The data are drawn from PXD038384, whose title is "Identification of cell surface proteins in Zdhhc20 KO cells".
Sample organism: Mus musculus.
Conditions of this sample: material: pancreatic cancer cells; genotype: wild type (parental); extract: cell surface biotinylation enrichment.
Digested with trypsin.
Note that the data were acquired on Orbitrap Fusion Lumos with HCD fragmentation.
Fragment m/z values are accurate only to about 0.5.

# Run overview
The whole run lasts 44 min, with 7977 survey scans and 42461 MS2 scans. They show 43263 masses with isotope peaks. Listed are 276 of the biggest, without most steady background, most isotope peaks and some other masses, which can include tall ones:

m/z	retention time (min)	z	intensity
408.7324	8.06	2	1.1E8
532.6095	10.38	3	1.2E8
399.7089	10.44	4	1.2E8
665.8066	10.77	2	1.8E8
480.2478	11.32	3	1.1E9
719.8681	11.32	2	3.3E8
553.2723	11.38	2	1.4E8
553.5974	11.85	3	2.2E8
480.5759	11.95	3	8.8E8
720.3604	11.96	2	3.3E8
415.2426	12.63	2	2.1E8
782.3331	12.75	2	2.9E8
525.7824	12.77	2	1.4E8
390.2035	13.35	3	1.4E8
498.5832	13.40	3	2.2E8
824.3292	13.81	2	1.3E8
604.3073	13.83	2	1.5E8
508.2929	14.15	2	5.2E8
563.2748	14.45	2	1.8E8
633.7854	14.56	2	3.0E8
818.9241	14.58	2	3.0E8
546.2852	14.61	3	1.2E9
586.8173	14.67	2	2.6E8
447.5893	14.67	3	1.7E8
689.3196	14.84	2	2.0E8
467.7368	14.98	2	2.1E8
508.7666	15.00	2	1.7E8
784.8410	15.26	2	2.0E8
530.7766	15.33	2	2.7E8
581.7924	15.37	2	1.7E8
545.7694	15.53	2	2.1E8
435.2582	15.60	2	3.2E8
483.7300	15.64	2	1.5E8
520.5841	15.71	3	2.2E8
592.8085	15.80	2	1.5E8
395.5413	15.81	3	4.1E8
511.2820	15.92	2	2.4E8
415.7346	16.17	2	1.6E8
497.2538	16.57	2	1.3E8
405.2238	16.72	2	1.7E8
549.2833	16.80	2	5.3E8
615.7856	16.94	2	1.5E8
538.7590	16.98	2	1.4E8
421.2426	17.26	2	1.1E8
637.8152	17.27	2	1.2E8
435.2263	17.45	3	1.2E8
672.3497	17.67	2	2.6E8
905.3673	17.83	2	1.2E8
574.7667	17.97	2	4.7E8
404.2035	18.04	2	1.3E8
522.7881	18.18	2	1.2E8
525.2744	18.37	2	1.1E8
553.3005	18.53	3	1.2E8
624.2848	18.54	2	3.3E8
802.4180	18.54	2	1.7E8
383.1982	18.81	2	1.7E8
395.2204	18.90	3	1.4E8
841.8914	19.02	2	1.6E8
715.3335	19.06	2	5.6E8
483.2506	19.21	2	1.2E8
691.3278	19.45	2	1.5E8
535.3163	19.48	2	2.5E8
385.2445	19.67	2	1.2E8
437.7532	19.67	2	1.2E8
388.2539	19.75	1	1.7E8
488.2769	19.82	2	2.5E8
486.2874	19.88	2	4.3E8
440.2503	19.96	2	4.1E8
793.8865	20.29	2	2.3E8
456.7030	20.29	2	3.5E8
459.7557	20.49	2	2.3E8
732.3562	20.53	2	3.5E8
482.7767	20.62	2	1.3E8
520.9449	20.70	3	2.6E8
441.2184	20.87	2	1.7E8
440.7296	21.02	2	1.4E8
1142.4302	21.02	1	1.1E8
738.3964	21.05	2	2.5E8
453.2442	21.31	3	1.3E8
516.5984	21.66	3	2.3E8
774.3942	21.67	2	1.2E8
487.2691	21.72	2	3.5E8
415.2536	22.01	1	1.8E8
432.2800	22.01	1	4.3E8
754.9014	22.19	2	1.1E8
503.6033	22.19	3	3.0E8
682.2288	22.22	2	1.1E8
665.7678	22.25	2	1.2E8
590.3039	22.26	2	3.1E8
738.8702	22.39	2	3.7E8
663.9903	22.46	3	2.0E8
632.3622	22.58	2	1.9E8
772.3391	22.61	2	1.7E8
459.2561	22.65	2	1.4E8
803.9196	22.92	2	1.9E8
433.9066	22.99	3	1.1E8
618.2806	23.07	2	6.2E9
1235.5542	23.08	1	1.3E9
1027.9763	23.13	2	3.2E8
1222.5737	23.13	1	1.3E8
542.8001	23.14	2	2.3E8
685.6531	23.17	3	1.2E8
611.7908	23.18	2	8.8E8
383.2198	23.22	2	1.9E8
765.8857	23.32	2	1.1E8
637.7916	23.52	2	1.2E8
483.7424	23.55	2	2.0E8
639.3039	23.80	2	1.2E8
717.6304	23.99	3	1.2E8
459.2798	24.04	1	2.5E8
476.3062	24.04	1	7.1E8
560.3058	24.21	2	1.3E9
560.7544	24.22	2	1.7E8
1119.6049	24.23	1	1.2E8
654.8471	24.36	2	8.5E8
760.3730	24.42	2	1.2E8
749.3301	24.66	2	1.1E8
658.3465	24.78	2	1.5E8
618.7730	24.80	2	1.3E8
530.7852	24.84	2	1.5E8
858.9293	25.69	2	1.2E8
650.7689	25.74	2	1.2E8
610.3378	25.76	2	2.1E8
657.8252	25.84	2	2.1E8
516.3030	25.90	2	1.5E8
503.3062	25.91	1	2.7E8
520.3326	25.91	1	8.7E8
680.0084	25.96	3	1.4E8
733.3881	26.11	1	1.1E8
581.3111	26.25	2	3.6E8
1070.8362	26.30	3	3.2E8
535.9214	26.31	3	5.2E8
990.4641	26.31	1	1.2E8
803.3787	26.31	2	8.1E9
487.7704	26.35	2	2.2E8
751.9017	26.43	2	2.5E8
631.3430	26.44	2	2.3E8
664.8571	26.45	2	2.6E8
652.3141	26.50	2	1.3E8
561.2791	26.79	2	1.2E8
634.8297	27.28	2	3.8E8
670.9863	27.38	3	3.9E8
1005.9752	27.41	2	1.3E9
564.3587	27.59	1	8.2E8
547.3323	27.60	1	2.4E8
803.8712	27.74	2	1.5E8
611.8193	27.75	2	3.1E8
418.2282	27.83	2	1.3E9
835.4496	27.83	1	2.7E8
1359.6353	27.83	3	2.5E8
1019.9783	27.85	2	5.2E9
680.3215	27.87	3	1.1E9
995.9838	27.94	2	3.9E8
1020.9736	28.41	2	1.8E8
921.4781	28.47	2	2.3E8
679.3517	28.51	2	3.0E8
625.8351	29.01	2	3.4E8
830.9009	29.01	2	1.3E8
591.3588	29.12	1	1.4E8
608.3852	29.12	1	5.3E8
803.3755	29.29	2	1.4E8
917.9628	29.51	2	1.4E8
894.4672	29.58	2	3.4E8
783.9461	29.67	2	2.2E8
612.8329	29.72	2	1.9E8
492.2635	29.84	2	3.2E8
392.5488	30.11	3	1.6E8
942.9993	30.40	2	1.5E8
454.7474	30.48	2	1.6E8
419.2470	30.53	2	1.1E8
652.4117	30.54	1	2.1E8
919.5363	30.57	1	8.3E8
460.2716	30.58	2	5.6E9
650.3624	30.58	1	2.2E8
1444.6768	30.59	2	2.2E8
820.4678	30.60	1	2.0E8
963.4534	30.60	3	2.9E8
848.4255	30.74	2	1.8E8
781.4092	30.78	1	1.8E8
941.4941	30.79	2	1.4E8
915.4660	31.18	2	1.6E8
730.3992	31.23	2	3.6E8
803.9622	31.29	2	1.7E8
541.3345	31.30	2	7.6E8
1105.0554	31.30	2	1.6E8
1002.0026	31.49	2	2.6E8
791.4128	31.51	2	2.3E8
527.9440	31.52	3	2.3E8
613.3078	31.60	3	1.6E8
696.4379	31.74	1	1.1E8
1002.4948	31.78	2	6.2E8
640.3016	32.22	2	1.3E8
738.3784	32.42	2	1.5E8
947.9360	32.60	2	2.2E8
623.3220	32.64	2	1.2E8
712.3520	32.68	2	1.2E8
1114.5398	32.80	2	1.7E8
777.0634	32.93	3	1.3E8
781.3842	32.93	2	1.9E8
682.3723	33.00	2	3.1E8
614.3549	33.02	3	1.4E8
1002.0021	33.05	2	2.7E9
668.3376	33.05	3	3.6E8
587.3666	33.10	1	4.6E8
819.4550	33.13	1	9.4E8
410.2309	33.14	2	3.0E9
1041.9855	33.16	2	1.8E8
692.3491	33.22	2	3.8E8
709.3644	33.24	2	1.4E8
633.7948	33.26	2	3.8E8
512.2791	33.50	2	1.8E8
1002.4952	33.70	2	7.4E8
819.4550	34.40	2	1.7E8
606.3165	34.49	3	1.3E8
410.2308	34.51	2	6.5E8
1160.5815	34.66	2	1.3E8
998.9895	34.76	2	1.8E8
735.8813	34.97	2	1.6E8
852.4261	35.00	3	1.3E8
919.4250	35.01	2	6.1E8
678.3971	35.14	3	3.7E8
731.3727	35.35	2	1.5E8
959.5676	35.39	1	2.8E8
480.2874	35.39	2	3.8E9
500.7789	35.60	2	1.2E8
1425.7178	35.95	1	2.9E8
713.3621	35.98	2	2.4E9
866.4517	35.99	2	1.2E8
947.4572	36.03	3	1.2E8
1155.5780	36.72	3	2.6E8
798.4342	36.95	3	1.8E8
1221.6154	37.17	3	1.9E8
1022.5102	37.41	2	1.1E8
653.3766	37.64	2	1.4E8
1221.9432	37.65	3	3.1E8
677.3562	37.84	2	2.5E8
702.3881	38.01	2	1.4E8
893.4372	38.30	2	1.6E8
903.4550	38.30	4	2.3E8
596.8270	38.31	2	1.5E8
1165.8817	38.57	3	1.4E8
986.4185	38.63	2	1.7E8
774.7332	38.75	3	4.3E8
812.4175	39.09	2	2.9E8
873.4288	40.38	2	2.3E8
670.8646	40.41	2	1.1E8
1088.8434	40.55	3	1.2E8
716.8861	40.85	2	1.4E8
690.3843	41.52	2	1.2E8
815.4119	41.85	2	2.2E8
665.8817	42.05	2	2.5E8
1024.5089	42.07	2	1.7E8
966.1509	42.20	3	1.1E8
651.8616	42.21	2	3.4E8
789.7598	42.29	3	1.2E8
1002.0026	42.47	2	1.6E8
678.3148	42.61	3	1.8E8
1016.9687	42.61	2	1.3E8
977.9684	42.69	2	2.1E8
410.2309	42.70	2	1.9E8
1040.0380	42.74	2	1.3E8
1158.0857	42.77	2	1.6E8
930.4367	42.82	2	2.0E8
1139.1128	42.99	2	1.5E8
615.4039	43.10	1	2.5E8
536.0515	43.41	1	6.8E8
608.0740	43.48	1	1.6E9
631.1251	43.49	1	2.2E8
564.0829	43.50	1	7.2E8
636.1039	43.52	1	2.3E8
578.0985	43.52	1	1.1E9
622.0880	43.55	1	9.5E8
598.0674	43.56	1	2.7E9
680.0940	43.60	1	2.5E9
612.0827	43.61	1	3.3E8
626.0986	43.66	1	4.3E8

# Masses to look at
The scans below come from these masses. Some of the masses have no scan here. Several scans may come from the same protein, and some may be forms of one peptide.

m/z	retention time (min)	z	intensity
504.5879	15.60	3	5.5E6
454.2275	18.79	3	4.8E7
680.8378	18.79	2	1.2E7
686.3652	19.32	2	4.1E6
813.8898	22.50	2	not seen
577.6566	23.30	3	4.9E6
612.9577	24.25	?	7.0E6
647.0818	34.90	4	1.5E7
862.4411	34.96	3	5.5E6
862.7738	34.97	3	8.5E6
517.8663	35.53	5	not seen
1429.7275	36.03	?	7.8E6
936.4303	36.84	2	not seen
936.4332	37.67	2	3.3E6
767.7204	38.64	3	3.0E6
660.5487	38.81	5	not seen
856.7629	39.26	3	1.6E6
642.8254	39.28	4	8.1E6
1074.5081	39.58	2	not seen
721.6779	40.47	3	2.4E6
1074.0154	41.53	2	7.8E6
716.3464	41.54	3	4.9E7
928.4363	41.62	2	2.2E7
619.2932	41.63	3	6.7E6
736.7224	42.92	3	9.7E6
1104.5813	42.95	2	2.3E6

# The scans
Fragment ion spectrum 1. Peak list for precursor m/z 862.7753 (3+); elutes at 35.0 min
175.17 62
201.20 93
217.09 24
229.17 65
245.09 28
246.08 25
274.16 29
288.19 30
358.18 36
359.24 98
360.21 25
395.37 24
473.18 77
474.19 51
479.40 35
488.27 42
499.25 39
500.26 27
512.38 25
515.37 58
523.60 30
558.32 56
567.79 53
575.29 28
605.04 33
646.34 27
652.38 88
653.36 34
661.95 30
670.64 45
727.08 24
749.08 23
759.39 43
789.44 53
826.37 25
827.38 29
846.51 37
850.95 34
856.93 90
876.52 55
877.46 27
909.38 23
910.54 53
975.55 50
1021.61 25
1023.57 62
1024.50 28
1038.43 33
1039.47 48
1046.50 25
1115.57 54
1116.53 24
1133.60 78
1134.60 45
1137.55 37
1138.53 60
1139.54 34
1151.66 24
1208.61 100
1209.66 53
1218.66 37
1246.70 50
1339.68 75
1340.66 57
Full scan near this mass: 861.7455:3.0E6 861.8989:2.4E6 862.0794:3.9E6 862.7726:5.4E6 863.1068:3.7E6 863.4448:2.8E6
Explained peaks: 175.17 y1 +R, 288.19 y2 +I, 201.20 y3++ +I, 515.37 y4 +N, 652.38 y5 +H, 789.44 y6 +H, 395.37 y6++, 876.52 y7 +S, 1023.57 y8 +F, 512.38 y8++, 1151.66 y9 +Q, 1208.61 y10 +G, 605.04 y10++, 1339.68 y11 +M, 670.64 y11++, 727.08 y12++ +I, 499.25 b4, 646.34 b5 +F, 759.39 b6 +L, 846.51 b7 +S, 975.55 b8 +E, 488.27 b8++, 1046.50 b9 +A, 1133.60 b10 +S, 1246.70 b11 +I, 1115.57 b10-H2O, 653.36 y5 M+1, 877.46 y7 M+1, 1024.50 y8 M+1, 1134.60 b10 M+1, 1209.66 y10 M+1, 1340.66 y11 M+1
Top candidate: QRVDFLSEASIMGQFSHHNIIR as its M+1 isotope
Match confidence: secure, 98%
From: Ephrin type-A receptor 2 (Epha2, Q03145)

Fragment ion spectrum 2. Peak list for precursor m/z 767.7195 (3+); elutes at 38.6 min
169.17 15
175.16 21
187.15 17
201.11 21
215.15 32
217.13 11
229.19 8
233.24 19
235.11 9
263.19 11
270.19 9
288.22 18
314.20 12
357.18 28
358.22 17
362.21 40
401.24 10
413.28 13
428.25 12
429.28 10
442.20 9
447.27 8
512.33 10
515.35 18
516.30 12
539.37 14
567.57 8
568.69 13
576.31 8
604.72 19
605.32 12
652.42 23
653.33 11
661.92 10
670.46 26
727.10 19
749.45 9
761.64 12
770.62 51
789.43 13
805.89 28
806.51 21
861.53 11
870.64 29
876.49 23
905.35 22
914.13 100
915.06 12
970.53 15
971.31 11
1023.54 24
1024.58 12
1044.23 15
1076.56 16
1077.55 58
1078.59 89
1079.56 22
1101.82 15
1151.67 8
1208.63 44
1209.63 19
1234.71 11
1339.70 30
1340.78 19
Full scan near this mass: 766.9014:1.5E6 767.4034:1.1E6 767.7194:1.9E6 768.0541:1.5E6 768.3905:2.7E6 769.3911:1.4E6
Explained peaks: 175.16 y1 +R, 288.22 y2 +I, 401.24 y3 +I, 515.35 y4 +N, 652.42 y5 +H, 789.43 y6 +H, 876.49 y7 +S, 1023.54 y8 +F, 512.33 y8++, 1151.67 y9 +Q, 1208.63 y10 +G, 604.72 y10++, 1339.70 y11 +M, 670.46 y11++, 727.10 y12++ +I, 770.62 y13++ +S, 805.89 y14++ +A, 870.64 y15++ +E, 914.13 y16++ +S, 970.53 y17++ +L, 1044.23 y18++ +F, 1101.82 y19++ +D, 215.15 b2 +VD, 362.21 b3 +F, 270.19 y2-H2O, 187.15 a2, 447.27 a4 or y11+++, 653.33 y5 M+1, 1024.58 y8 M+1, 1209.63 y10 M+1, 1340.78 y11 M+1
Top candidate: VDFLSEASIMGQFSHHNIIR
Match confidence: secure, 99%
From: Ephrin type-A receptor 2 (Epha2, Q03145)

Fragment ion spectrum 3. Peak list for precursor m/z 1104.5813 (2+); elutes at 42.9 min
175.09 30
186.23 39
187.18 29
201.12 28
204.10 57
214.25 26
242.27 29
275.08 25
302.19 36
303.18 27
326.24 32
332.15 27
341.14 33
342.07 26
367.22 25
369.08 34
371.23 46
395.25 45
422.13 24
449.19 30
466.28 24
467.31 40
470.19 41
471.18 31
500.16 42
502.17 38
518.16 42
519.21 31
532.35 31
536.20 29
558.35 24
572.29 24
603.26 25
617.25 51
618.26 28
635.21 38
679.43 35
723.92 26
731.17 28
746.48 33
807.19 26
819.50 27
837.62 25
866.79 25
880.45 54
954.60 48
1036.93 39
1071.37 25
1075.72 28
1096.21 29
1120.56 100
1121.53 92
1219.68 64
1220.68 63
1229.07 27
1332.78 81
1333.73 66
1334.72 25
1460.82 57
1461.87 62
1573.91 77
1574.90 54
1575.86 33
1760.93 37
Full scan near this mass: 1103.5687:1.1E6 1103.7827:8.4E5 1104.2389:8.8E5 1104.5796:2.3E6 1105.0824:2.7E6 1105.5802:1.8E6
Explained peaks: 422.13 y4, 819.50 y8, 532.35 y10++ +ML, 1120.56 y11 +G, 1219.68 y12 +V, 1332.78 y13 +L, 1460.82 y14 +Q, 731.17 y14++, 1573.91 y15 +L, 880.45 y17++ +SV, 302.19 b3 +DGE, 449.19 b4 +F, 536.20 b5 +S, 635.21 b6 +V, 518.16 b5-H2O, 617.25 b6-H2O, 1333.73 y13 M+1, 1461.87 y14 M+1, 1574.90 y15 M+1
Top candidate: DGEFSVLQLVGMLRGIASGMK
Match confidence: secure, 98%
From: Ephrin type-A receptor 2 (Epha2, Q03145)

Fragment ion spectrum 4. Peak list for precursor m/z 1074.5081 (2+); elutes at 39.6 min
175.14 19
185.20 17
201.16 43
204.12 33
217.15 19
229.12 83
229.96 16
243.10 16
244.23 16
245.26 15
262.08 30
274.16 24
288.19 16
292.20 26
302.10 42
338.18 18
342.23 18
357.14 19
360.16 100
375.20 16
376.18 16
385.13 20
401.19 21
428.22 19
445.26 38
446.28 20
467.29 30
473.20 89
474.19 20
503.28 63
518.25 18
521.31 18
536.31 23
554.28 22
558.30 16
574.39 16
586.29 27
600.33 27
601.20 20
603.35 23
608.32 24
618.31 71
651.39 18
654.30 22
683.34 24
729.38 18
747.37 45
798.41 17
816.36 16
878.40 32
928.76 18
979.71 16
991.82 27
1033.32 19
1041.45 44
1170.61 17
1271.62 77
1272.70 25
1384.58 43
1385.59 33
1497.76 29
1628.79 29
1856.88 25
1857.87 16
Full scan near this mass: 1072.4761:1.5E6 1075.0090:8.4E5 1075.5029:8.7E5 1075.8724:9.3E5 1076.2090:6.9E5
Explained peaks: 262.08 y2 +DK, 375.20 y3 +L, 446.28 y4 +A, 503.28 y5 +G, 618.31 y6 +N(+0.98), 747.37 y7 +E, 878.40 y8 +M, 1041.45 y9 +Y, 521.31 y9++, 1170.61 y10 +E, 1271.62 y11 +T, 1384.58 y12 +I, 1497.76 y13 +I, 1628.79 y14 +M, 1856.88 y16 +PM, 292.20 b2 +YK, 651.39 b5 +PMM, 554.28 b9++, 244.23 y2-H2O, 357.14 y3-H2O, 428.22 y4-H2O, 600.33 y6-H2O, 729.38 y7-H2O, 274.16 b2-H2O, 1272.70 y11 M+1, 1385.59 y12 M+1, 1857.87 y16 M+1
Top candidate: YKPMMIITEYMEN(+0.98)GALDK
Match confidence: secure, 99%
From: Ephrin type-A receptor 2 (Epha2, Q03145)

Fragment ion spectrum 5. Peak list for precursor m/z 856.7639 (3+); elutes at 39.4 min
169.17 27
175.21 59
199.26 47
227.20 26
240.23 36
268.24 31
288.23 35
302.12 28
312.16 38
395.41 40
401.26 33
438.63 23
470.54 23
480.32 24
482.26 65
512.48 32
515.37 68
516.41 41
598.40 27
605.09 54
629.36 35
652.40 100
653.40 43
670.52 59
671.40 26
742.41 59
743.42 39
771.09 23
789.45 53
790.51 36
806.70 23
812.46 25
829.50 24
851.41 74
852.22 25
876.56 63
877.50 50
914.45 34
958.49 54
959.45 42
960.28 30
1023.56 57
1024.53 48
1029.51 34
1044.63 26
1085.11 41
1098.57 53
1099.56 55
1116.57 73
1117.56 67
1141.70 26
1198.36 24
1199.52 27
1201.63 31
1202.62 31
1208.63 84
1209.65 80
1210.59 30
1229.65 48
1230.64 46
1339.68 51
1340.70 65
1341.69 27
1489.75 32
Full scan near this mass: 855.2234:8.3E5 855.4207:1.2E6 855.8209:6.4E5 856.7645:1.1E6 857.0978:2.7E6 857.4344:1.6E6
Relative to scan 2, the neutral mass is about 267.13 Da heavier. Recurring here: scan 2's y6, y7, y8, y8++, y10, y11, y11++ and y16++. Moved by the same mass: scan 2's b2 to 482.26 (b4 here), b3 to 629.36 (b5 here).
Explained peaks: 175.21 y1 +R, 288.23 y2 +I, 401.26 y3 +I, 515.37 y4 +N, 652.40 y5 +H, 789.45 y6 +H, 395.41 y6++, 876.56 y7 +S, 438.63 y7++, 1023.56 y8 +F, 512.48 y8++, 1208.63 y10 +GQ, 1339.68 y11 +M, 670.52 y11++, 914.45 y16++, 268.24 b2 +(-17.03)-QR, 482.26 b4 +VD, 629.36 b5 +F, 742.41 b6 +L, 829.50 b7 +S, 958.49 b8 +E, 1029.51 b9 +A, 1116.57 b10 +S, 1229.65 b11 +I, 812.46 b7-NH3, 1098.57 b10-H2O, 1099.56 b10-NH3, 240.23 a2, 653.40 y5 M+1, 959.45 b8 M+1, 1209.65 y10 M+1, 1230.64 b11 M+1
Top candidate: (-17.03)-QRVDFLSEASIMGQFSHHNIIR
Match confidence: secure, 99%
From: Ephrin type-A receptor 2 (Epha2, Q03145)

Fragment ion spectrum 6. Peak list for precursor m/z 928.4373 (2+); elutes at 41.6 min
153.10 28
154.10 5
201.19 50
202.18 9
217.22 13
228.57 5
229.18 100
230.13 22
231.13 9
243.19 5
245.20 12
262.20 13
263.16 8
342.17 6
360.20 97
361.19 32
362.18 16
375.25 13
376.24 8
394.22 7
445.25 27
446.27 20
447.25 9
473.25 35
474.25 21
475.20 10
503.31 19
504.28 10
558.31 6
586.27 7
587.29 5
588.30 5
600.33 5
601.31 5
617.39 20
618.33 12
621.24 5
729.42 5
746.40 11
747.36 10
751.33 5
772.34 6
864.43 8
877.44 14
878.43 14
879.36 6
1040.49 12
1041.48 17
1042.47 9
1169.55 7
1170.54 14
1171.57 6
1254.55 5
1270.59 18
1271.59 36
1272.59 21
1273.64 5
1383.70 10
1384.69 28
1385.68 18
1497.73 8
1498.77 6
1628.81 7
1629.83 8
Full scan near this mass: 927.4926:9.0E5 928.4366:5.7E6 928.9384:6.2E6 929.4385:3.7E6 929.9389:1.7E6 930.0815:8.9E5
Against scan 4, this peptide measures about 292.14 Da lighter. The peaks in common include that scan's y2, y3, y4 and y5.
Explained peaks: 262.20 y2 +DK, 375.25 y3 +L, 446.27 y4 +A, 503.31 y5 +G, 617.39 y6 +N, 746.40 y7 +E, 877.44 y8 +M, 1040.49 y9 +Y, 1169.55 y10 +E, 1270.59 y11 +T, 1383.70 y12 +I, 229.18 b2 +PM, 360.20 b3 +M, 473.25 b4 +I, 586.27 b5 +I, 245.20 y2-NH3, 600.33 y6-NH3, 729.42 y7-NH3, 342.17 b3-H2O, 201.19 a2, 445.25 a4, 558.31 a5, 361.19 b3 M+1
Top candidate: PMMIITEYMENGALDK
Match confidence: secure, 99%
From: Ephrin type-A receptor 2 (Epha2, Q03145)

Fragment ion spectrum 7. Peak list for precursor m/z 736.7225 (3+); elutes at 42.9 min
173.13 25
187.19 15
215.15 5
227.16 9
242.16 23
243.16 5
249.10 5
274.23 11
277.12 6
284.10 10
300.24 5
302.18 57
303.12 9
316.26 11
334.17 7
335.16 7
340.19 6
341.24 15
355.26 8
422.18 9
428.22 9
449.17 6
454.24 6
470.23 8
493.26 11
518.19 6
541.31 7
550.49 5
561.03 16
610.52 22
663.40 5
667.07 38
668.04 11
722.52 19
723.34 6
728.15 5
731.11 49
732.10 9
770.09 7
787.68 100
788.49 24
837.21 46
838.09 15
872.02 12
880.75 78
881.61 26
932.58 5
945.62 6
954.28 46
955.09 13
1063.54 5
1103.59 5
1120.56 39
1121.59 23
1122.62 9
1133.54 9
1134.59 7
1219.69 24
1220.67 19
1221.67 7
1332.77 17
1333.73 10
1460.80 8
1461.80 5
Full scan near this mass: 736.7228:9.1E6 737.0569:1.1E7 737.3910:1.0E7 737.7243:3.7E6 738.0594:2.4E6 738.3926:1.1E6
The same neutral mass as scan 3, in a different charge state and at about the same time. The peaks in common include scan 3's b3, b4, y4, y11, y12, y13, y14 and y17++.
Explained peaks: 335.16 y3 +GMK, 422.18 y4 +S, 493.26 y5 +A, 663.40 y7 +GI, 932.58 y9 +LR, 1063.54 y10 +M, 355.26 y10+++, 1120.56 y11 +G, 561.03 y11++, 1219.69 y12 +V, 610.52 y12++, 1332.77 y13 +L, 667.07 y13++, 1460.80 y14 +Q, 787.68 y15++ +L, 837.21 y16++ +V, 880.75 y17++ +S, 954.28 y18++ +F, 173.13 b2 +DG, 302.18 b3 +E, 449.17 b4 +F, 1103.59 y11-NH3, 284.10 b3-H2O, 518.19 b5-H2O, 274.23 a3, 1121.59 y11 M+1, 1220.67 y12 M+1, 1333.73 y13 M+1, 1461.80 y14 M+1
Top candidate: DGEFSVLQLVGMLRGIASGMK
Match confidence: secure, 99%
From: Ephrin type-A receptor 2 (Epha2, Q03145)

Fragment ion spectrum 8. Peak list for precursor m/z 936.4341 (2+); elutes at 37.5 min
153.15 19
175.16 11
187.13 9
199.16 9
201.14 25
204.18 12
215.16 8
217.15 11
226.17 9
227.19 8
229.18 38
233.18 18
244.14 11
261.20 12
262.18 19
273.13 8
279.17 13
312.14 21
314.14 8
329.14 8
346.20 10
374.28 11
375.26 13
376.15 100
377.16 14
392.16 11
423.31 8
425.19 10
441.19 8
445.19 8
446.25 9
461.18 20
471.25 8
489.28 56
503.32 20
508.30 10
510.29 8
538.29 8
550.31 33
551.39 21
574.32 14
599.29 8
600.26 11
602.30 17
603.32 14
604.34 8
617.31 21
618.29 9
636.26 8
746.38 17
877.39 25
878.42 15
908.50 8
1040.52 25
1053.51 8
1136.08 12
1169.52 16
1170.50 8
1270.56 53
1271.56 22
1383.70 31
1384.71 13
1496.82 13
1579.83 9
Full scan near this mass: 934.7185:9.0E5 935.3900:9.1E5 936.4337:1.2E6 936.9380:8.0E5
Compared with scan 6, this peptide measures about 15.99 Da heavier. Recurring here: that scan's y5, y6, y7, y8, y9, y10, y11 and y12. Moved by the same mass: that scan's b3 to 376.15, b4 to 489.28, b5 to 602.30.
Explained peaks: 262.18 y2 +DK, 375.26 y3 +L, 446.25 y4 +A, 503.32 y5 +G, 617.31 y6 +N, 746.38 y7 +E, 877.39 y8 +M, 1040.52 y9 +Y, 1169.52 y10 +E, 1270.56 y11 +T, 636.26 y11++, 1383.70 y12 +I, 1496.82 y13 +I, 229.18 b2 +PM, 376.15 b3 +M(+15.99), 489.28 b4 +I, 602.30 b5 +I, 244.14 y2-H2O, 599.29 y6-H2O, 600.26 y6-NH3, 471.25 b4-H2O, 201.14 a2, 461.18 a4, 574.32 a5, 377.16 b3 M+1, 618.29 y6 M+1, 878.42 y8 M+1, 1170.50 y10 M+1, 1271.56 y11 M+1, 1384.71 y12 M+1
Top candidate: PMM(+15.99)IITEYMENGALDK
Match confidence: probable, 95%
From: Ephrin type-A receptor 2 (Epha2, Q03145)

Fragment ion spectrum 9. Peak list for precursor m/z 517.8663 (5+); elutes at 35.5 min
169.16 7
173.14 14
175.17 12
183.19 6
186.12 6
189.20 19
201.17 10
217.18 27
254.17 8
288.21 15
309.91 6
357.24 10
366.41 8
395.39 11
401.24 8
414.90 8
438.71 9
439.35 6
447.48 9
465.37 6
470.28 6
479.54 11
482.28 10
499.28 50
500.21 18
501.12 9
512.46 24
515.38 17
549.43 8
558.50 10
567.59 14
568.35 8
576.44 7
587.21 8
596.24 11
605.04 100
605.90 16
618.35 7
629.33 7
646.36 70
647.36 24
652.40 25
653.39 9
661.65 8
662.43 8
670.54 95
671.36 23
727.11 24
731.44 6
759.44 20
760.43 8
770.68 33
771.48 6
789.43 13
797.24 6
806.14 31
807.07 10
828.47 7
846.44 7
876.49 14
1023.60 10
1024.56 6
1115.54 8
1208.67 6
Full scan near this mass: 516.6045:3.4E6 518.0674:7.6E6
Against scan 5, this peptide measures about 17.03 Da heavier. Shared peaks include that scan's y6, y6++, y7, y7++, y8, y8++, y10 and y11++. Moved by the same mass: that scan's b4 to 499.28, b5 to 646.36, b6 to 759.44, b7 to 846.44.
Explained peaks: 175.17 y1 +R, 288.21 y2 +I, 401.24 y3 +I, 201.17 y3++, 515.38 y4 +N, 652.40 y5 +H, 789.43 y6 +H, 395.39 y6++, 876.49 y7 +S, 438.71 y7++, 1023.60 y8 +F, 512.46 y8++, 576.44 y9++ +Q, 1208.67 y10 +G, 605.04 y10++, 670.54 y11++ +M, 447.48 y11+++, 727.11 y12++ +I, 770.68 y13++ +S, 806.14 y14++ +A, 499.28 b4, 646.36 b5 +F, 759.44 b6 +L, 846.44 b7 +S, 567.59 b10++ +EAS, 482.28 b4-NH3, 629.33 b5-NH3, 828.47 b7-H2O, 1115.54 b10-H2O, 618.35 a5, 731.44 a6, 500.21 b4 M+1, 647.36 b5 M+1, 653.39 y5 M+1, 760.43 b6 M+1, 1024.56 y8 M+1
Top candidate: QRVDFLSEASIMGQFSHHNIIR
Match confidence: secure, 99%
From: Ephrin type-A receptor 2 (Epha2, Q03145)

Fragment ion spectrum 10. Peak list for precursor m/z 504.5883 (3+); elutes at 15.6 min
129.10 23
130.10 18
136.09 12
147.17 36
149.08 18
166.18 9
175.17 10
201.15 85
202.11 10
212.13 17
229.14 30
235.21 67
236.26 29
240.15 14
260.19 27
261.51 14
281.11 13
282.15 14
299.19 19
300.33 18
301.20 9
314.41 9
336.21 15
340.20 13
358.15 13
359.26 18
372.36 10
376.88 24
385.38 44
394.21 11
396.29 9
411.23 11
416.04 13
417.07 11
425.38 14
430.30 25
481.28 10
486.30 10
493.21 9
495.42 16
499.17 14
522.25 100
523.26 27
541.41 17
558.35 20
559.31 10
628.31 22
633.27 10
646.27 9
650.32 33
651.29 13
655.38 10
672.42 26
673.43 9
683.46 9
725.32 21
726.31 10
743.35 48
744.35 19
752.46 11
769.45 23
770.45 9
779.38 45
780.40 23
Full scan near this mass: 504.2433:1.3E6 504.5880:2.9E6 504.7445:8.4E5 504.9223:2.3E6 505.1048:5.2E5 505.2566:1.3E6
Explained peaks: 147.17 y1 +K, 260.19 y2 +L, 359.26 y3 +V, 430.30 y4 +A, 558.35 y5 +Q, 672.42 y6 +N, 769.45 y7 +P, 385.38 y7++, 235.21 b2 +PH, 336.21 b3 +T, 499.17 b4 +Y, 628.31 b5 +E, 743.35 b6 +D, 372.36 b6++, 683.46 b12++, 129.10 y1-H2O, 481.28 b4-H2O, 725.32 b6-H2O, 136.09 imm. Y, 673.43 y6 M+1, 726.31 b6-H2O M+1, 744.35 b6 M+1, 770.45 y7 M+1
Top candidate: PHTYEDPNQAVLK
Match confidence: secure, 99%
From: Ephrin type-A receptor 2 (Epha2, Q03145)

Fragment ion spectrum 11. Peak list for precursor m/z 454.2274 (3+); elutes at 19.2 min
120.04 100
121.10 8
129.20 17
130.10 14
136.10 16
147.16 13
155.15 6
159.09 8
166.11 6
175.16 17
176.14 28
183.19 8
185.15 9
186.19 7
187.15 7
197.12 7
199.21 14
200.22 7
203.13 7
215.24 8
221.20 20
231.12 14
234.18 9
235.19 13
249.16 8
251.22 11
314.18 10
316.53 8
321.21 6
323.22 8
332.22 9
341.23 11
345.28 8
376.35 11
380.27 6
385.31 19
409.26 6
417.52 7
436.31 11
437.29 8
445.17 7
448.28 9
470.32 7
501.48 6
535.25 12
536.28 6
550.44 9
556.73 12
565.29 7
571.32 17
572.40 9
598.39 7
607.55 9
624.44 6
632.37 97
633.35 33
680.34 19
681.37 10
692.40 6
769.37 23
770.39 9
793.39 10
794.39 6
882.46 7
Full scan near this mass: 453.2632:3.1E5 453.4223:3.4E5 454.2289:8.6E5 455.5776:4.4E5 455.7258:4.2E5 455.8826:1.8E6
Explained peaks: 175.16 y1 +R, 345.28 y3 +VA, 448.28 y4 +C, 535.25 y5 +S, 632.37 y6 +P, 769.37 y7 +H, 385.31 y7++, 882.46 y8 +I, 556.73 y10++ +TE, 607.55 y11++ +T, 249.16 b2 +FT, 231.12 b2-H2O, 221.20 a2, 120.04 imm. F, 633.35 y6 M+1, 770.39 y7 M+1
Top candidate: FTTEIHPSCVAR
Match confidence: secure, 99%
From: Ephrin type-A receptor 2 (Epha2, Q03145)

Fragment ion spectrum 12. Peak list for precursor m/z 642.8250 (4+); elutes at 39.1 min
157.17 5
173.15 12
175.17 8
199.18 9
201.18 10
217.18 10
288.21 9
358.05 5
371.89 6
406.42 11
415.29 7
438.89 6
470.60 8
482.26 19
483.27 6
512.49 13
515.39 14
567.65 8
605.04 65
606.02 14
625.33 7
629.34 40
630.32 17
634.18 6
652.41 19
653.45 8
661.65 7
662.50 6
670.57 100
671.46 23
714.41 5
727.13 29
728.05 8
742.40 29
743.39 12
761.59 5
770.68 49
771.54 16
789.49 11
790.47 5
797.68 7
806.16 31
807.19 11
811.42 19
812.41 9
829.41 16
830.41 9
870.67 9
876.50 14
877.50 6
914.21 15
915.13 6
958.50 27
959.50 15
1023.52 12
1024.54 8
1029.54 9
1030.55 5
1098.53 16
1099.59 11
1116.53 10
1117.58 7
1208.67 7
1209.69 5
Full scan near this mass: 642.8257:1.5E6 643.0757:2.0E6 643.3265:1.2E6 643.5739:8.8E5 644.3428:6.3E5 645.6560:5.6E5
Same neutral mass as scan 5, in a different charge state and at about the same time. The peaks in common include scan 5's y6, y7, y7++, y8, y8++, y10, y11++ and y16++.
Explained peaks: 175.17 y1 +R, 288.21 y2 +I, 201.18 y3++ +I, 515.39 y4 +N, 652.41 y5 +H, 789.49 y6 +H, 876.50 y7 +S, 438.89 y7++, 1023.52 y8 +F, 512.49 y8++, 1208.67 y10 +GQ, 605.04 y10++, 670.57 y11++ +M, 727.13 y12++ +I, 770.68 y13++ +S, 806.16 y14++ +A, 870.67 y15++ +E, 914.21 y16++ +S, 482.26 b4, 629.34 b5 +F, 742.40 b6 +L, 371.89 b6++, 829.41 b7 +S, 415.29 b7++, 958.50 b8 +E, 1029.54 b9 +A, 1116.53 b10 +S, 157.17 y1-H2O, 811.42 b7-H2O, 1098.53 b10-H2O, 714.41 a6, 483.27 b4 M+1, 630.32 b5 M+1, 653.45 y5 M+1, 743.39 b6 M+1, 790.47 y6 M+1, 830.41 b7 M+1, 877.50 y7 M+1, 959.50 b8 M+1, 1024.54 y8 M+1, 1030.55 b9 M+1, 1099.59 b10-H2O M+1, 1117.58 b10 M+1, 1209.69 y10 M+1
Top candidate: (-17.03)-QRVDFLSEASIMGQFSHHNIIR
Match confidence: secure, 99%
From: Ephrin type-A receptor 2 (Epha2, Q03145)

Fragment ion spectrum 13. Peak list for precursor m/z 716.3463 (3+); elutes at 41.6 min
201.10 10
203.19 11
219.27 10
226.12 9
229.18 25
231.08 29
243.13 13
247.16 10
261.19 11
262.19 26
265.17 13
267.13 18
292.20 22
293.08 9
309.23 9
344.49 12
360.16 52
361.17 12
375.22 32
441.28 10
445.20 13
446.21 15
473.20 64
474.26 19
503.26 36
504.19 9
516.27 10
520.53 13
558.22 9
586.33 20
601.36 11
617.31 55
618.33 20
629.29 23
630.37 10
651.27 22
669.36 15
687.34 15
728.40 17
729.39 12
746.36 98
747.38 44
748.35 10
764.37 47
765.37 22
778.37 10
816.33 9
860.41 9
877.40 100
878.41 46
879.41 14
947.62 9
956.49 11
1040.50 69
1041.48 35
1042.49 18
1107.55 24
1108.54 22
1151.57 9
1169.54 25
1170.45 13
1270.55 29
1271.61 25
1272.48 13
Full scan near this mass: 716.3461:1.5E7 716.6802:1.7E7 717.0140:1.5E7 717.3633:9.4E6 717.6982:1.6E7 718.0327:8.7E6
Compared with scan 4, this peptide measures about 0.98 Da lighter. Shared peaks include that scan's b2, b5, y2, y3, y4 and y5.
Explained peaks: 262.19 y2 +DK, 375.22 y3 +L, 446.21 y4 +A, 503.26 y5 +G, 617.31 y6 +N, 309.23 y6++, 746.36 y7 +E, 877.40 y8 +M, 1040.50 y9 +Y, 1169.54 y10 +E, 292.20 b2 +YK, 651.27 b5 +PMM, 764.37 b6 +I, 1107.55 b9 +ITE, 860.41 b7-NH3 or y8-NH3, 1270.55 y11 or b10, 504.19 y5 M+1, 618.33 y6 M+1, 747.38 y7 M+1, 765.37 b6 M+1, 878.41 y8 M+1, 1041.48 y9 M+1, 1170.45 y10 M+1
Top candidate: YKPMMIITEYMENGALDK
Match confidence: secure, 99%
From: Ephrin type-A receptor 2 (Epha2, Q03145)

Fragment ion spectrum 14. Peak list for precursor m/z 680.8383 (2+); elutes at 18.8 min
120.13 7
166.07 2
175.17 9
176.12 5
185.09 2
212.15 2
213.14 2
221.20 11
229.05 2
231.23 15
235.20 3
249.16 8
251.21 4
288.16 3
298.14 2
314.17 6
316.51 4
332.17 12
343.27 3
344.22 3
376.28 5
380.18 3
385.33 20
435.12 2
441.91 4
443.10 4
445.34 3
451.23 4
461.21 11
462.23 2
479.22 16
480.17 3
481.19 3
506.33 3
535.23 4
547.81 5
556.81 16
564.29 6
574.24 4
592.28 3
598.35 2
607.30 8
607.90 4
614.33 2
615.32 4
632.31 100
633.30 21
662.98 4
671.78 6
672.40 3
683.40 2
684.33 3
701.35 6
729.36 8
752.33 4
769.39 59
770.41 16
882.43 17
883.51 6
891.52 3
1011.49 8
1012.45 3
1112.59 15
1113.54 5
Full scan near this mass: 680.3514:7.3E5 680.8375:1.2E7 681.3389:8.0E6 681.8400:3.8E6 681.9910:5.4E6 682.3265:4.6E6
Same neutral mass as scan 11, in a different charge state and at about the same time. Recurring here: scan 11's y1, y5, y6, y7, y7++, y8, y10++ and y11++.
Explained peaks: 175.17 y1 +R, 535.23 y5, 632.31 y6 +P, 769.39 y7 +H, 385.33 y7++, 882.43 y8 +I, 1011.49 y9 +E, 506.33 y9++, 1112.59 y10 +T, 556.81 y10++, 607.30 y11++ +T, 249.16 b2 +FT, 479.22 b4 +TE, 592.28 b5 +I, 729.36 b6 +H, 229.05 y2-NH3, 614.33 y6-H2O, 615.32 y6-NH3, 752.33 y7-NH3, 231.23 b2-H2O, 332.17 b3-H2O, 461.21 b4-H2O, 574.24 b5-H2O, 221.20 a2, 451.23 a4, 564.29 a5, 701.35 a6, 480.17 b4 M+1, 633.30 y6 M+1, 770.41 y7 M+1, 883.51 y8 M+1, 1012.45 y9 M+1, 1113.54 y10 M+1
Top candidate: FTTEIHPSCVAR
Match confidence: secure, 99%
From: Ephrin type-A receptor 2 (Epha2, Q03145)

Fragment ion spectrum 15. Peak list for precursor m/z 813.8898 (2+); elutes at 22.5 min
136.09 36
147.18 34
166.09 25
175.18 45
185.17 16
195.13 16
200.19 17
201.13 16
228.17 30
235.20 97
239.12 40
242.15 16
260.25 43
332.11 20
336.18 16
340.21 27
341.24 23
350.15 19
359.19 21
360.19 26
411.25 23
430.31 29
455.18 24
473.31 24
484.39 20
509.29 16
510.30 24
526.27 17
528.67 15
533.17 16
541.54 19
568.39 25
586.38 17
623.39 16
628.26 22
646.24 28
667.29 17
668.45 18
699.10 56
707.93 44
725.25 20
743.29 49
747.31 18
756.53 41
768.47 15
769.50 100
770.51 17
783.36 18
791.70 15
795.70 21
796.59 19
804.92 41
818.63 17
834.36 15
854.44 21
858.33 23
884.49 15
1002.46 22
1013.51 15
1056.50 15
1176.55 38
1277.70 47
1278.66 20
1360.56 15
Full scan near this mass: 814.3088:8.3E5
Against scan 10, this peptide measures about 115.02 Da heavier. Recurring here: that scan's y1, y2, y3, y4 and y7. Moved by the same mass: that scan's b2 to 350.15 (b3 here), b5 to 743.29 (b6 here), b6 to 858.33 (b7 here).
Explained peaks: 147.18 y1 +K, 260.25 y2 +L, 359.19 y3 +V, 430.31 y4 +A, 769.50 y7 +PNQ, 884.49 y8 +D, 1013.51 y9 +E, 1176.55 y10 +Y, 1277.70 y11 +T, 707.93 y12++ +H, 756.53 y13++ +P, 350.15 b3 +DPH, 743.29 b6 +TYE, 858.33 b7 +D, 242.15 y2-H2O, 195.13 b2-H2O, 332.11 b3-H2O, 725.25 b6-H2O, 185.17 a2, 586.38 a5, 804.92 precursor-H2O++, 136.09 imm. Y, 770.51 y7 M+1, 1278.66 y11 M+1
Top candidate: DPHTYEDPNQAVLK
Match confidence: secure, 99%
From: Ephrin type-A receptor 2 (Epha2, Q03145)

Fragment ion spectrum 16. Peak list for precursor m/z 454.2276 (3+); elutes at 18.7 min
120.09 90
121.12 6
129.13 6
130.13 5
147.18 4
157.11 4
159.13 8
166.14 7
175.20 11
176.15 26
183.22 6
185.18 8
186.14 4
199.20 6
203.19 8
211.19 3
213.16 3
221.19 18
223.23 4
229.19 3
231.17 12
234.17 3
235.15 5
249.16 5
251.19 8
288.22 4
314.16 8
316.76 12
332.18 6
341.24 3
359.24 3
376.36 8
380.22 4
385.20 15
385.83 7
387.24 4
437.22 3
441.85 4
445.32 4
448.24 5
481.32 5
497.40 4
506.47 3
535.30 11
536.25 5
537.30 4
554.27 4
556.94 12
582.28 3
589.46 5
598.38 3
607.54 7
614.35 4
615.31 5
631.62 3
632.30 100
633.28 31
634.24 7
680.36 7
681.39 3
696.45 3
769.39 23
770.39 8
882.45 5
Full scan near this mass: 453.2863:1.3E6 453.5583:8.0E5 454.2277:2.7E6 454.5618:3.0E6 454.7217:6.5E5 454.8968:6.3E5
The same precursor as scan 11. Recurring here: that scan's b2, y1, y5, y6, y7, y7++, y8 and y10++.
Explained peaks: 175.20 y1 +R, 535.30 y5, 632.30 y6 +P, 316.76 y6++, 769.39 y7 +H, 385.20 y7++, 882.45 y8 +I, 441.85 y8++, 506.47 y9++ +E, 556.94 y10++ +T, 249.16 b2 +FT, 376.36 y7-H2O++, 231.17 b2-H2O, 221.19 a2, 120.09 imm. F, 536.25 y5 M+1, 633.28 y6 M+1, 770.39 y7 M+1
Top candidate: FTTEIHPSCVAR
Match confidence: secure, 99%
From: Ephrin type-A receptor 2 (Epha2, Q03145)

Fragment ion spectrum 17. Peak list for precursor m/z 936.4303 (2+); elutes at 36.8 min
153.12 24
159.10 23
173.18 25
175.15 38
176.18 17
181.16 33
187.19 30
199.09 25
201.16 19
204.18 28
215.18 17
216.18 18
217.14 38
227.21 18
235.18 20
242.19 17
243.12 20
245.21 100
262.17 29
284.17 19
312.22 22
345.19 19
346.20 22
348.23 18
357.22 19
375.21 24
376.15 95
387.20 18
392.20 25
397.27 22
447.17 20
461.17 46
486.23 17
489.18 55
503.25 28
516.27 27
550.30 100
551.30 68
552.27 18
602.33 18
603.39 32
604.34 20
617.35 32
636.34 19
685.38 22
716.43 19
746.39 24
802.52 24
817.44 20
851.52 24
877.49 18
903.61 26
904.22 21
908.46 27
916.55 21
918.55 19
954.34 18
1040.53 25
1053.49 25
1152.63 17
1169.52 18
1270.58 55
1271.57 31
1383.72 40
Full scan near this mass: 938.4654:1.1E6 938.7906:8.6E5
Same precursor as scan 8. A modification may sit on another residue here, which would move the fragments between the two sites. Shared peaks include scan 8's y5, y6, y7, y8, y9, y10, y11 and y12.
Explained peaks: 262.17 y2 +DK, 375.21 y3 +L, 503.25 y5 +GA, 617.35 y6 +N, 746.39 y7 +E, 877.49 y8 +M, 1040.53 y9 +Y, 1169.52 y10 +E, 1270.58 y11 +T, 1383.72 y12 +I, 245.21 b2 +PM(+15.99), 376.15 b3 +M, 489.18 b4 +I, 602.33 b5 +I, 357.22 y3-H2O, 486.23 y5-NH3, 685.38 b6-H2O, 217.14 a2, 348.23 a3, 1271.57 y11 M+1
Top candidate: PM(+15.99)MIITEYMENGALDK
Match confidence: probable, 95%
Lower-ranked matches: PMM(+15.99)IITEYMENGALDK, outside chance, 5%
Too few site-determining ions to place the modification firmly.
From: Ephrin type-A receptor 2 (Epha2, Q03145)

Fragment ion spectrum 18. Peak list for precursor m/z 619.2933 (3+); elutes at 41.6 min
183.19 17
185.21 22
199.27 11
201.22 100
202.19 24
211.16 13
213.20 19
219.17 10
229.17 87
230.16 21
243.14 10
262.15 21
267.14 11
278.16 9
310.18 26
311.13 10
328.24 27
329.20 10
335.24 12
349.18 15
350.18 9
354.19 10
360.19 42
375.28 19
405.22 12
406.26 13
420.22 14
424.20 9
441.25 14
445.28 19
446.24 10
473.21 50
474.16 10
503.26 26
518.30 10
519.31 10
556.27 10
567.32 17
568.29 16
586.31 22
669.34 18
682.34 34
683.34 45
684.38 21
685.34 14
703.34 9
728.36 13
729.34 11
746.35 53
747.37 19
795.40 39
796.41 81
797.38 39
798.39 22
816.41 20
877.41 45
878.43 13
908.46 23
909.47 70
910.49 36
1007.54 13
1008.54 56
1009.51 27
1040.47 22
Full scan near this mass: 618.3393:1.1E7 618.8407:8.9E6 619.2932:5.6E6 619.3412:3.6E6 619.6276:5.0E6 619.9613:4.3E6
The same neutral mass as scan 6, in a different charge state and at about the same time. Recurring here: scan 6's b5, y2, y3, y4, y5, y7, y8 and y9.
Explained peaks: 262.15 y2 +DK, 375.28 y3 +L, 446.24 y4 +A, 503.26 y5 +G, 746.35 y7 +EN, 877.41 y8 +M, 1040.47 y9 +Y, 229.17 b2 +PM, 360.19 b3 +M, 473.21 b4 +I, 586.31 b5 +I, 816.41 b7 +TE, 728.36 y7-H2O, 669.34 b6-H2O, 201.22 a2, 474.16 b4 M+1, 747.37 y7 M+1, 878.43 y8 M+1
Top candidate: PMMIITEYMENGALDK
Match confidence: secure, 99%
From: Ephrin type-A receptor 2 (Epha2, Q03145)

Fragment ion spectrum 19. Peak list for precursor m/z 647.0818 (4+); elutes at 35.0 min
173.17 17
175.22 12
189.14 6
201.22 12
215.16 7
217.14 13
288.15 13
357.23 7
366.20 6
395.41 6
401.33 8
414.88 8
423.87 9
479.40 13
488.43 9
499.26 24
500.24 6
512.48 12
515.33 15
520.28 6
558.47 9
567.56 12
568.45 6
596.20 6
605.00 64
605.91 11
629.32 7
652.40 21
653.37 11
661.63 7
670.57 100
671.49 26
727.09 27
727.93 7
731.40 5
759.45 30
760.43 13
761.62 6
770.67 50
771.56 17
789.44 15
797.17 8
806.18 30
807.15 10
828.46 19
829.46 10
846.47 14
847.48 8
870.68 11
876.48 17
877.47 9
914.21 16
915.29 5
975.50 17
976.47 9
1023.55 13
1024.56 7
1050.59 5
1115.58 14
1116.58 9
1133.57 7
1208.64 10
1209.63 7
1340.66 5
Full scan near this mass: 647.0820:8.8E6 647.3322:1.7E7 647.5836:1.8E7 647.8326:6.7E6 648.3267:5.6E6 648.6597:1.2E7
Same neutral mass as scan 9, in a different charge state. Shared peaks include that scan's y8, y8++, y10, y10++, y11++, y12++, y13++ and y14++.
Explained peaks: 175.22 y1 +R, 288.15 y2 +I, 401.33 y3 +I, 201.22 y3++, 515.33 y4 +N, 652.40 y5 +H, 789.44 y6 +H, 395.41 y6++, 876.48 y7 +S, 1023.55 y8 +F, 512.48 y8++, 1208.64 y10 +GQ, 605.00 y10++, 670.57 y11++ +M, 727.09 y12++ +I, 770.67 y13++ +S, 806.18 y14++ +A, 870.68 y15++ +E, 914.21 y16++ +S, 499.26 b4, 759.45 b6 +FL, 846.47 b7 +S, 423.87 b7++, 975.50 b8 +E, 488.43 b8++, 567.56 b10++ +AS, 366.20 b3-H2O, 629.32 b5-NH3, 828.46 b7-H2O, 1115.58 b10-H2O, 731.40 a6, 500.24 b4 M+1, 653.37 y5 M+1, 760.43 b6 M+1, 847.48 b7 M+1, 877.47 y7 M+1, 976.47 b8 M+1, 1024.56 y8 M+1, 1209.63 y10 M+1
Top candidate: QRVDFLSEASIMGQFSHHNIIR
Match confidence: secure, 99%
From: Ephrin type-A receptor 2 (Epha2, Q03145)

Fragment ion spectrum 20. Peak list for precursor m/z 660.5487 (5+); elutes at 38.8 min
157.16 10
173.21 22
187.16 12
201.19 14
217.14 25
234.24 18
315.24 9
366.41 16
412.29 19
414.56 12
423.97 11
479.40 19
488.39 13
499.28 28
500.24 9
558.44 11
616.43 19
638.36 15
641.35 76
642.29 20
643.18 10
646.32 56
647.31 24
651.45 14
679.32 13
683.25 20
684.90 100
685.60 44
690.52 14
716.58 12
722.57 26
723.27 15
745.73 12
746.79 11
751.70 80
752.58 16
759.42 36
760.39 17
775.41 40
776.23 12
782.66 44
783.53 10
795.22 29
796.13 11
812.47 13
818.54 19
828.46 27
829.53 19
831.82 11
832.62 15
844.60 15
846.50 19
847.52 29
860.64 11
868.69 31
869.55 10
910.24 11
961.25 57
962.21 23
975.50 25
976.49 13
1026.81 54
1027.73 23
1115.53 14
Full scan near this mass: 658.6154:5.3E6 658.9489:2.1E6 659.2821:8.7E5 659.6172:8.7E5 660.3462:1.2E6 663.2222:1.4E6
Explained peaks: 234.24 y2 +SK, 795.22 y14++, 868.69 y15++ +F, 961.25 y17++ +GQ, 641.35 y17+++, 1026.81 y18++ +M, 684.90 y18+++, 722.57 y19+++ +I, 775.41 y21+++ +AS, 499.28 b4, 646.32 b5 +F, 759.42 b6 +L, 846.50 b7 +S, 423.97 b7++, 975.50 b8 +E, 488.39 b8++, 315.24 y3-H2O, 828.46 b7-H2O, 1115.53 b10-H2O, 217.14 y2-NH3 or y4++, 366.41 y7++ or b3-H2O, 751.70 y20+++ or y13++, 500.24 b4 M+1, 647.31 b5 M+1, 760.39 b6 M+1, 976.49 b8 M+1
Top candidate: QRVDFLSEASIMGQFSHHNIIRLEGVVSK as its M+1 isotope
Match confidence: probable, 85%
Lower-ranked matches: QRVDFLSEASIMGQFSHHN(+0.98)IIRLEGVVSK, outside chance, 10%
The extra dalton could be deamidation or an isotope peak.
From: Ephrin type-A receptor 2 (Epha2, Q03145)

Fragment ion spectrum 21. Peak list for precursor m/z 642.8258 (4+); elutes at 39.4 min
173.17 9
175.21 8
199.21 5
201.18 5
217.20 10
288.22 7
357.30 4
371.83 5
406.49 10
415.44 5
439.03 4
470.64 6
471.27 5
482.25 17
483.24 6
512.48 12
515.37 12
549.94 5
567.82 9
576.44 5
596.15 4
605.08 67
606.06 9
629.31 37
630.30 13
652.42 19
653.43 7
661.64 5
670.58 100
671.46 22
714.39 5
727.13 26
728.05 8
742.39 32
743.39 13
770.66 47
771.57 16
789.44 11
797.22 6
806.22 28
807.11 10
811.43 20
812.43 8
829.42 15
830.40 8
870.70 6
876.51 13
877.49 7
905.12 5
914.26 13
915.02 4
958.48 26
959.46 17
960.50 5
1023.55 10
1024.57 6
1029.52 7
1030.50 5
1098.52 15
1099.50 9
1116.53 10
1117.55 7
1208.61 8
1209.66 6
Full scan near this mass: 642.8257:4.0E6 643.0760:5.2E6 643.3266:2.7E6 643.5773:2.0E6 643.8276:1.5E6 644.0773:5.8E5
The same precursor as scan 12 and at about the same time. The peaks in common include that scan's y10, y10++, y11++, y12++, y13++, y14++, y15++ and y16++.
Explained peaks: 175.21 y1 +R, 288.22 y2 +I, 201.18 y3++ +I, 515.37 y4 +N, 652.42 y5 +H, 789.44 y6 +H, 876.51 y7 +S, 1023.55 y8 +F, 512.48 y8++, 576.44 y9++ +Q, 1208.61 y10 +G, 605.08 y10++, 670.58 y11++ +M, 727.13 y12++ +I, 770.66 y13++ +S, 806.22 y14++ +A, 870.70 y15++ +E, 914.26 y16++ +S, 482.25 b4, 629.31 b5 +F, 742.39 b6 +L, 371.83 b6++, 829.42 b7 +S, 415.44 b7++, 958.48 b8 +E, 1029.52 b9 +A, 1116.53 b10 +S, 905.12 y16-H2O++, 811.43 b7-H2O, 1098.52 b10-H2O, 714.39 a6, 483.24 b4 M+1, 630.30 b5 M+1, 653.43 y5 M+1, 743.39 b6 M+1, 830.40 b7 M+1, 877.49 y7 M+1, 959.46 b8 M+1, 1024.57 y8 M+1, 1030.50 b9 M+1, 1117.55 b10 M+1, 1209.66 y10 M+1
Top candidate: (-17.03)-QRVDFLSEASIMGQFSHHNIIR
Match confidence: secure, 99%
From: Ephrin type-A receptor 2 (Epha2, Q03145)

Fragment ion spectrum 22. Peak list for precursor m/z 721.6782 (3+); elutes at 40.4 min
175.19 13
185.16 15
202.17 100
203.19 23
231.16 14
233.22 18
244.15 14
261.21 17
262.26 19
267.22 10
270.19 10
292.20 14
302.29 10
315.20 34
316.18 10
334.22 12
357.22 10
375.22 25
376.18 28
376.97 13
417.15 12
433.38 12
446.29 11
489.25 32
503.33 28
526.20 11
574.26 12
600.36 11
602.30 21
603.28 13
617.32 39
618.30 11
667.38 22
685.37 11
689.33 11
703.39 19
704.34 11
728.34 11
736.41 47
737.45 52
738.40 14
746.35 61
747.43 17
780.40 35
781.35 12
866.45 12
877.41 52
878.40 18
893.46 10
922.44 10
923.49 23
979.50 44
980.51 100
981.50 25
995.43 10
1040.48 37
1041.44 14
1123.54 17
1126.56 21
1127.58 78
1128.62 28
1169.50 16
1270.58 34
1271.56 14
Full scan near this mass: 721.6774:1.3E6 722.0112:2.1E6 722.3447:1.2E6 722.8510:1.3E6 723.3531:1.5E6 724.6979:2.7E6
Relative to scan 13, the neutral mass is about 16.00 Da heavier. Shared peaks include scan 13's y3, y4, y5, y6, y7, y8, y9 and y10. Moved by the same mass: scan 13's b6 to 780.40, b9 to 1123.54.
Explained peaks: 262.26 y2 +DK, 375.22 y3 +L, 446.29 y4 +A, 503.33 y5 +G, 617.32 y6 +N, 746.35 y7 +E, 877.41 y8 +M, 1040.48 y9 +Y, 1169.50 y10 +E, 1270.58 y11 +T, 292.20 b2 +YK, 334.22 b5++ +PM(+15.99)M, 780.40 b6 +I, 893.46 b7 +I, 1123.54 b9 +TE, 244.15 y2-H2O, 357.22 y3-H2O, 728.34 y7-H2O, 667.38 b5 or y17+++, 618.30 y6 M+1, 747.43 y7 M+1, 781.35 b6 M+1, 878.40 y8 M+1, 1041.44 y9 M+1, 1271.56 y11 M+1
Top candidate: YKPM(+15.99)MIITEYMENGALDK
Match confidence: uncertain, 55%
Lower-ranked matches: YKPMM(+15.99)IITEYMENGALDK, uncertain, 45%
Too few site-determining ions to place the modification firmly.
From: Ephrin type-A receptor 2 (Epha2, Q03145)

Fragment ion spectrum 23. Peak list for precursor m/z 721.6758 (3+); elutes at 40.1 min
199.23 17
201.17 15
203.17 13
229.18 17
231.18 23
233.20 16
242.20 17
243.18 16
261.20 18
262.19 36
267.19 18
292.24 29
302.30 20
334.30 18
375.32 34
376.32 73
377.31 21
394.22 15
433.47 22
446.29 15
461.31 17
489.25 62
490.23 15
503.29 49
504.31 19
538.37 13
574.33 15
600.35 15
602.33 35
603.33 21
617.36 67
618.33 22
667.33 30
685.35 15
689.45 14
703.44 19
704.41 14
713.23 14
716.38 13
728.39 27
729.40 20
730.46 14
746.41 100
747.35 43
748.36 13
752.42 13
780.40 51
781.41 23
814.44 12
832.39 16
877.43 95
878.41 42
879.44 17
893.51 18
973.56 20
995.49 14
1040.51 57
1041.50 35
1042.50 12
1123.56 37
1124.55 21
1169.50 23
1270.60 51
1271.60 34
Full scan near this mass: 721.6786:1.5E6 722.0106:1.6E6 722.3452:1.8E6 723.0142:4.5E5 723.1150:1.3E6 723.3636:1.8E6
Compared with scan 13, this peptide measures about 15.99 Da heavier. Shared peaks include scan 13's y3, y4, y5, y6, y7, y8, y9 and y10. Moved by the same mass: scan 13's b5 to 667.33, b6 to 780.40, b9 to 1123.56.
Explained peaks: 262.19 y2 +DK, 375.32 y3 +L, 446.29 y4 +A, 503.29 y5 +G, 617.36 y6 +N, 746.41 y7 +E, 877.43 y8 +M, 1040.51 y9 +Y, 1169.50 y10 +E, 1270.60 y11 +T, 814.44 y14++ +MII, 292.24 b2 +YK, 667.33 b5 +PM(+15.99)M, 334.30 b5++, 780.40 b6 +I, 893.51 b7 +I, 1123.56 b9 +TE, 600.35 y6-NH3, 728.39 y7-H2O, 752.42 a6, 504.31 y5 M+1, 618.33 y6 M+1, 747.35 y7 M+1, 781.41 b6 M+1, 878.41 y8 M+1, 1041.50 y9 M+1, 1124.55 b9 M+1, 1271.60 y11 M+1
Top candidate: YKPM(+15.99)MIITEYMENGALDK
Match confidence: favoured, 75%
Lower-ranked matches: YKPMM(+15.99)IITEYMENGALDK, outside chance, 20%
Too few site-determining ions to place the modification firmly.
From: Ephrin type-A receptor 2 (Epha2, Q03145)

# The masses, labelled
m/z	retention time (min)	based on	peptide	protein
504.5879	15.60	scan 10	PHTYEDPNQAVLK	Epha2
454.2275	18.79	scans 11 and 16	FTTEIHPSCVAR	Epha2
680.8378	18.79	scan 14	FTTEIHPSCVAR	Epha2
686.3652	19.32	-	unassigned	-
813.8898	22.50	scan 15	DPHTYEDPNQAVLK	Epha2
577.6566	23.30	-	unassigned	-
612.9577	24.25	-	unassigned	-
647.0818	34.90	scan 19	QRVDFLSEASIMGQFSHHNIIR	Epha2
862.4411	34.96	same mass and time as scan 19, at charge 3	QRVDFLSEASIMGQFSHHNIIR	Epha2
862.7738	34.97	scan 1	QRVDFLSEASIMGQFSHHNIIR as its M+1 isotope	Epha2
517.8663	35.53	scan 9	QRVDFLSEASIMGQFSHHNIIR	Epha2
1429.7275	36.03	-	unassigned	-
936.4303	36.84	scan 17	PM(+15.99)MIITEYMENGALDK (site uncertain)	Epha2
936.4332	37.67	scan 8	PMM(+15.99)IITEYMENGALDK	Epha2
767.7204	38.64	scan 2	VDFLSEASIMGQFSHHNIIR	Epha2
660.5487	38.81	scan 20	QRVDFLSEASIMGQFSHHNIIRLEGVVSK as its M+1 isotope	Epha2
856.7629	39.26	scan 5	(-17.03)-QRVDFLSEASIMGQFSHHNIIR	Epha2
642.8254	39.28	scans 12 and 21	(-17.03)-QRVDFLSEASIMGQFSHHNIIR	Epha2
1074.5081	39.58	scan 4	YKPMMIITEYMEN(+0.98)GALDK	Epha2
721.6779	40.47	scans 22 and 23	YKPM(+15.99)MIITEYMENGALDK (site uncertain)	Epha2
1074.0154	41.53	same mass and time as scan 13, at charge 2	YKPMMIITEYMENGALDK	Epha2
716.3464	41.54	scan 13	YKPMMIITEYMENGALDK	Epha2
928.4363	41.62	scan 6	PMMIITEYMENGALDK	Epha2
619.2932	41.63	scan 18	PMMIITEYMENGALDK	Epha2
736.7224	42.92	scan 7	DGEFSVLQLVGMLRGIASGMK	Epha2
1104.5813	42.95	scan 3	DGEFSVLQLVGMLRGIASGMK	Epha2

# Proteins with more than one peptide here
- Scans 1, 2, 3, 4, 5, 6, 7, 8, 9, 10, 11, 12, 13, 14, 15, 16, 17, 18, 19, 20, 21, 22 and 23: 9 peptides of Ephrin type-A receptor 2 (Epha2, Q03145). These scans cover residues 591-616, 657-703 and 709-729 of its 977 residues.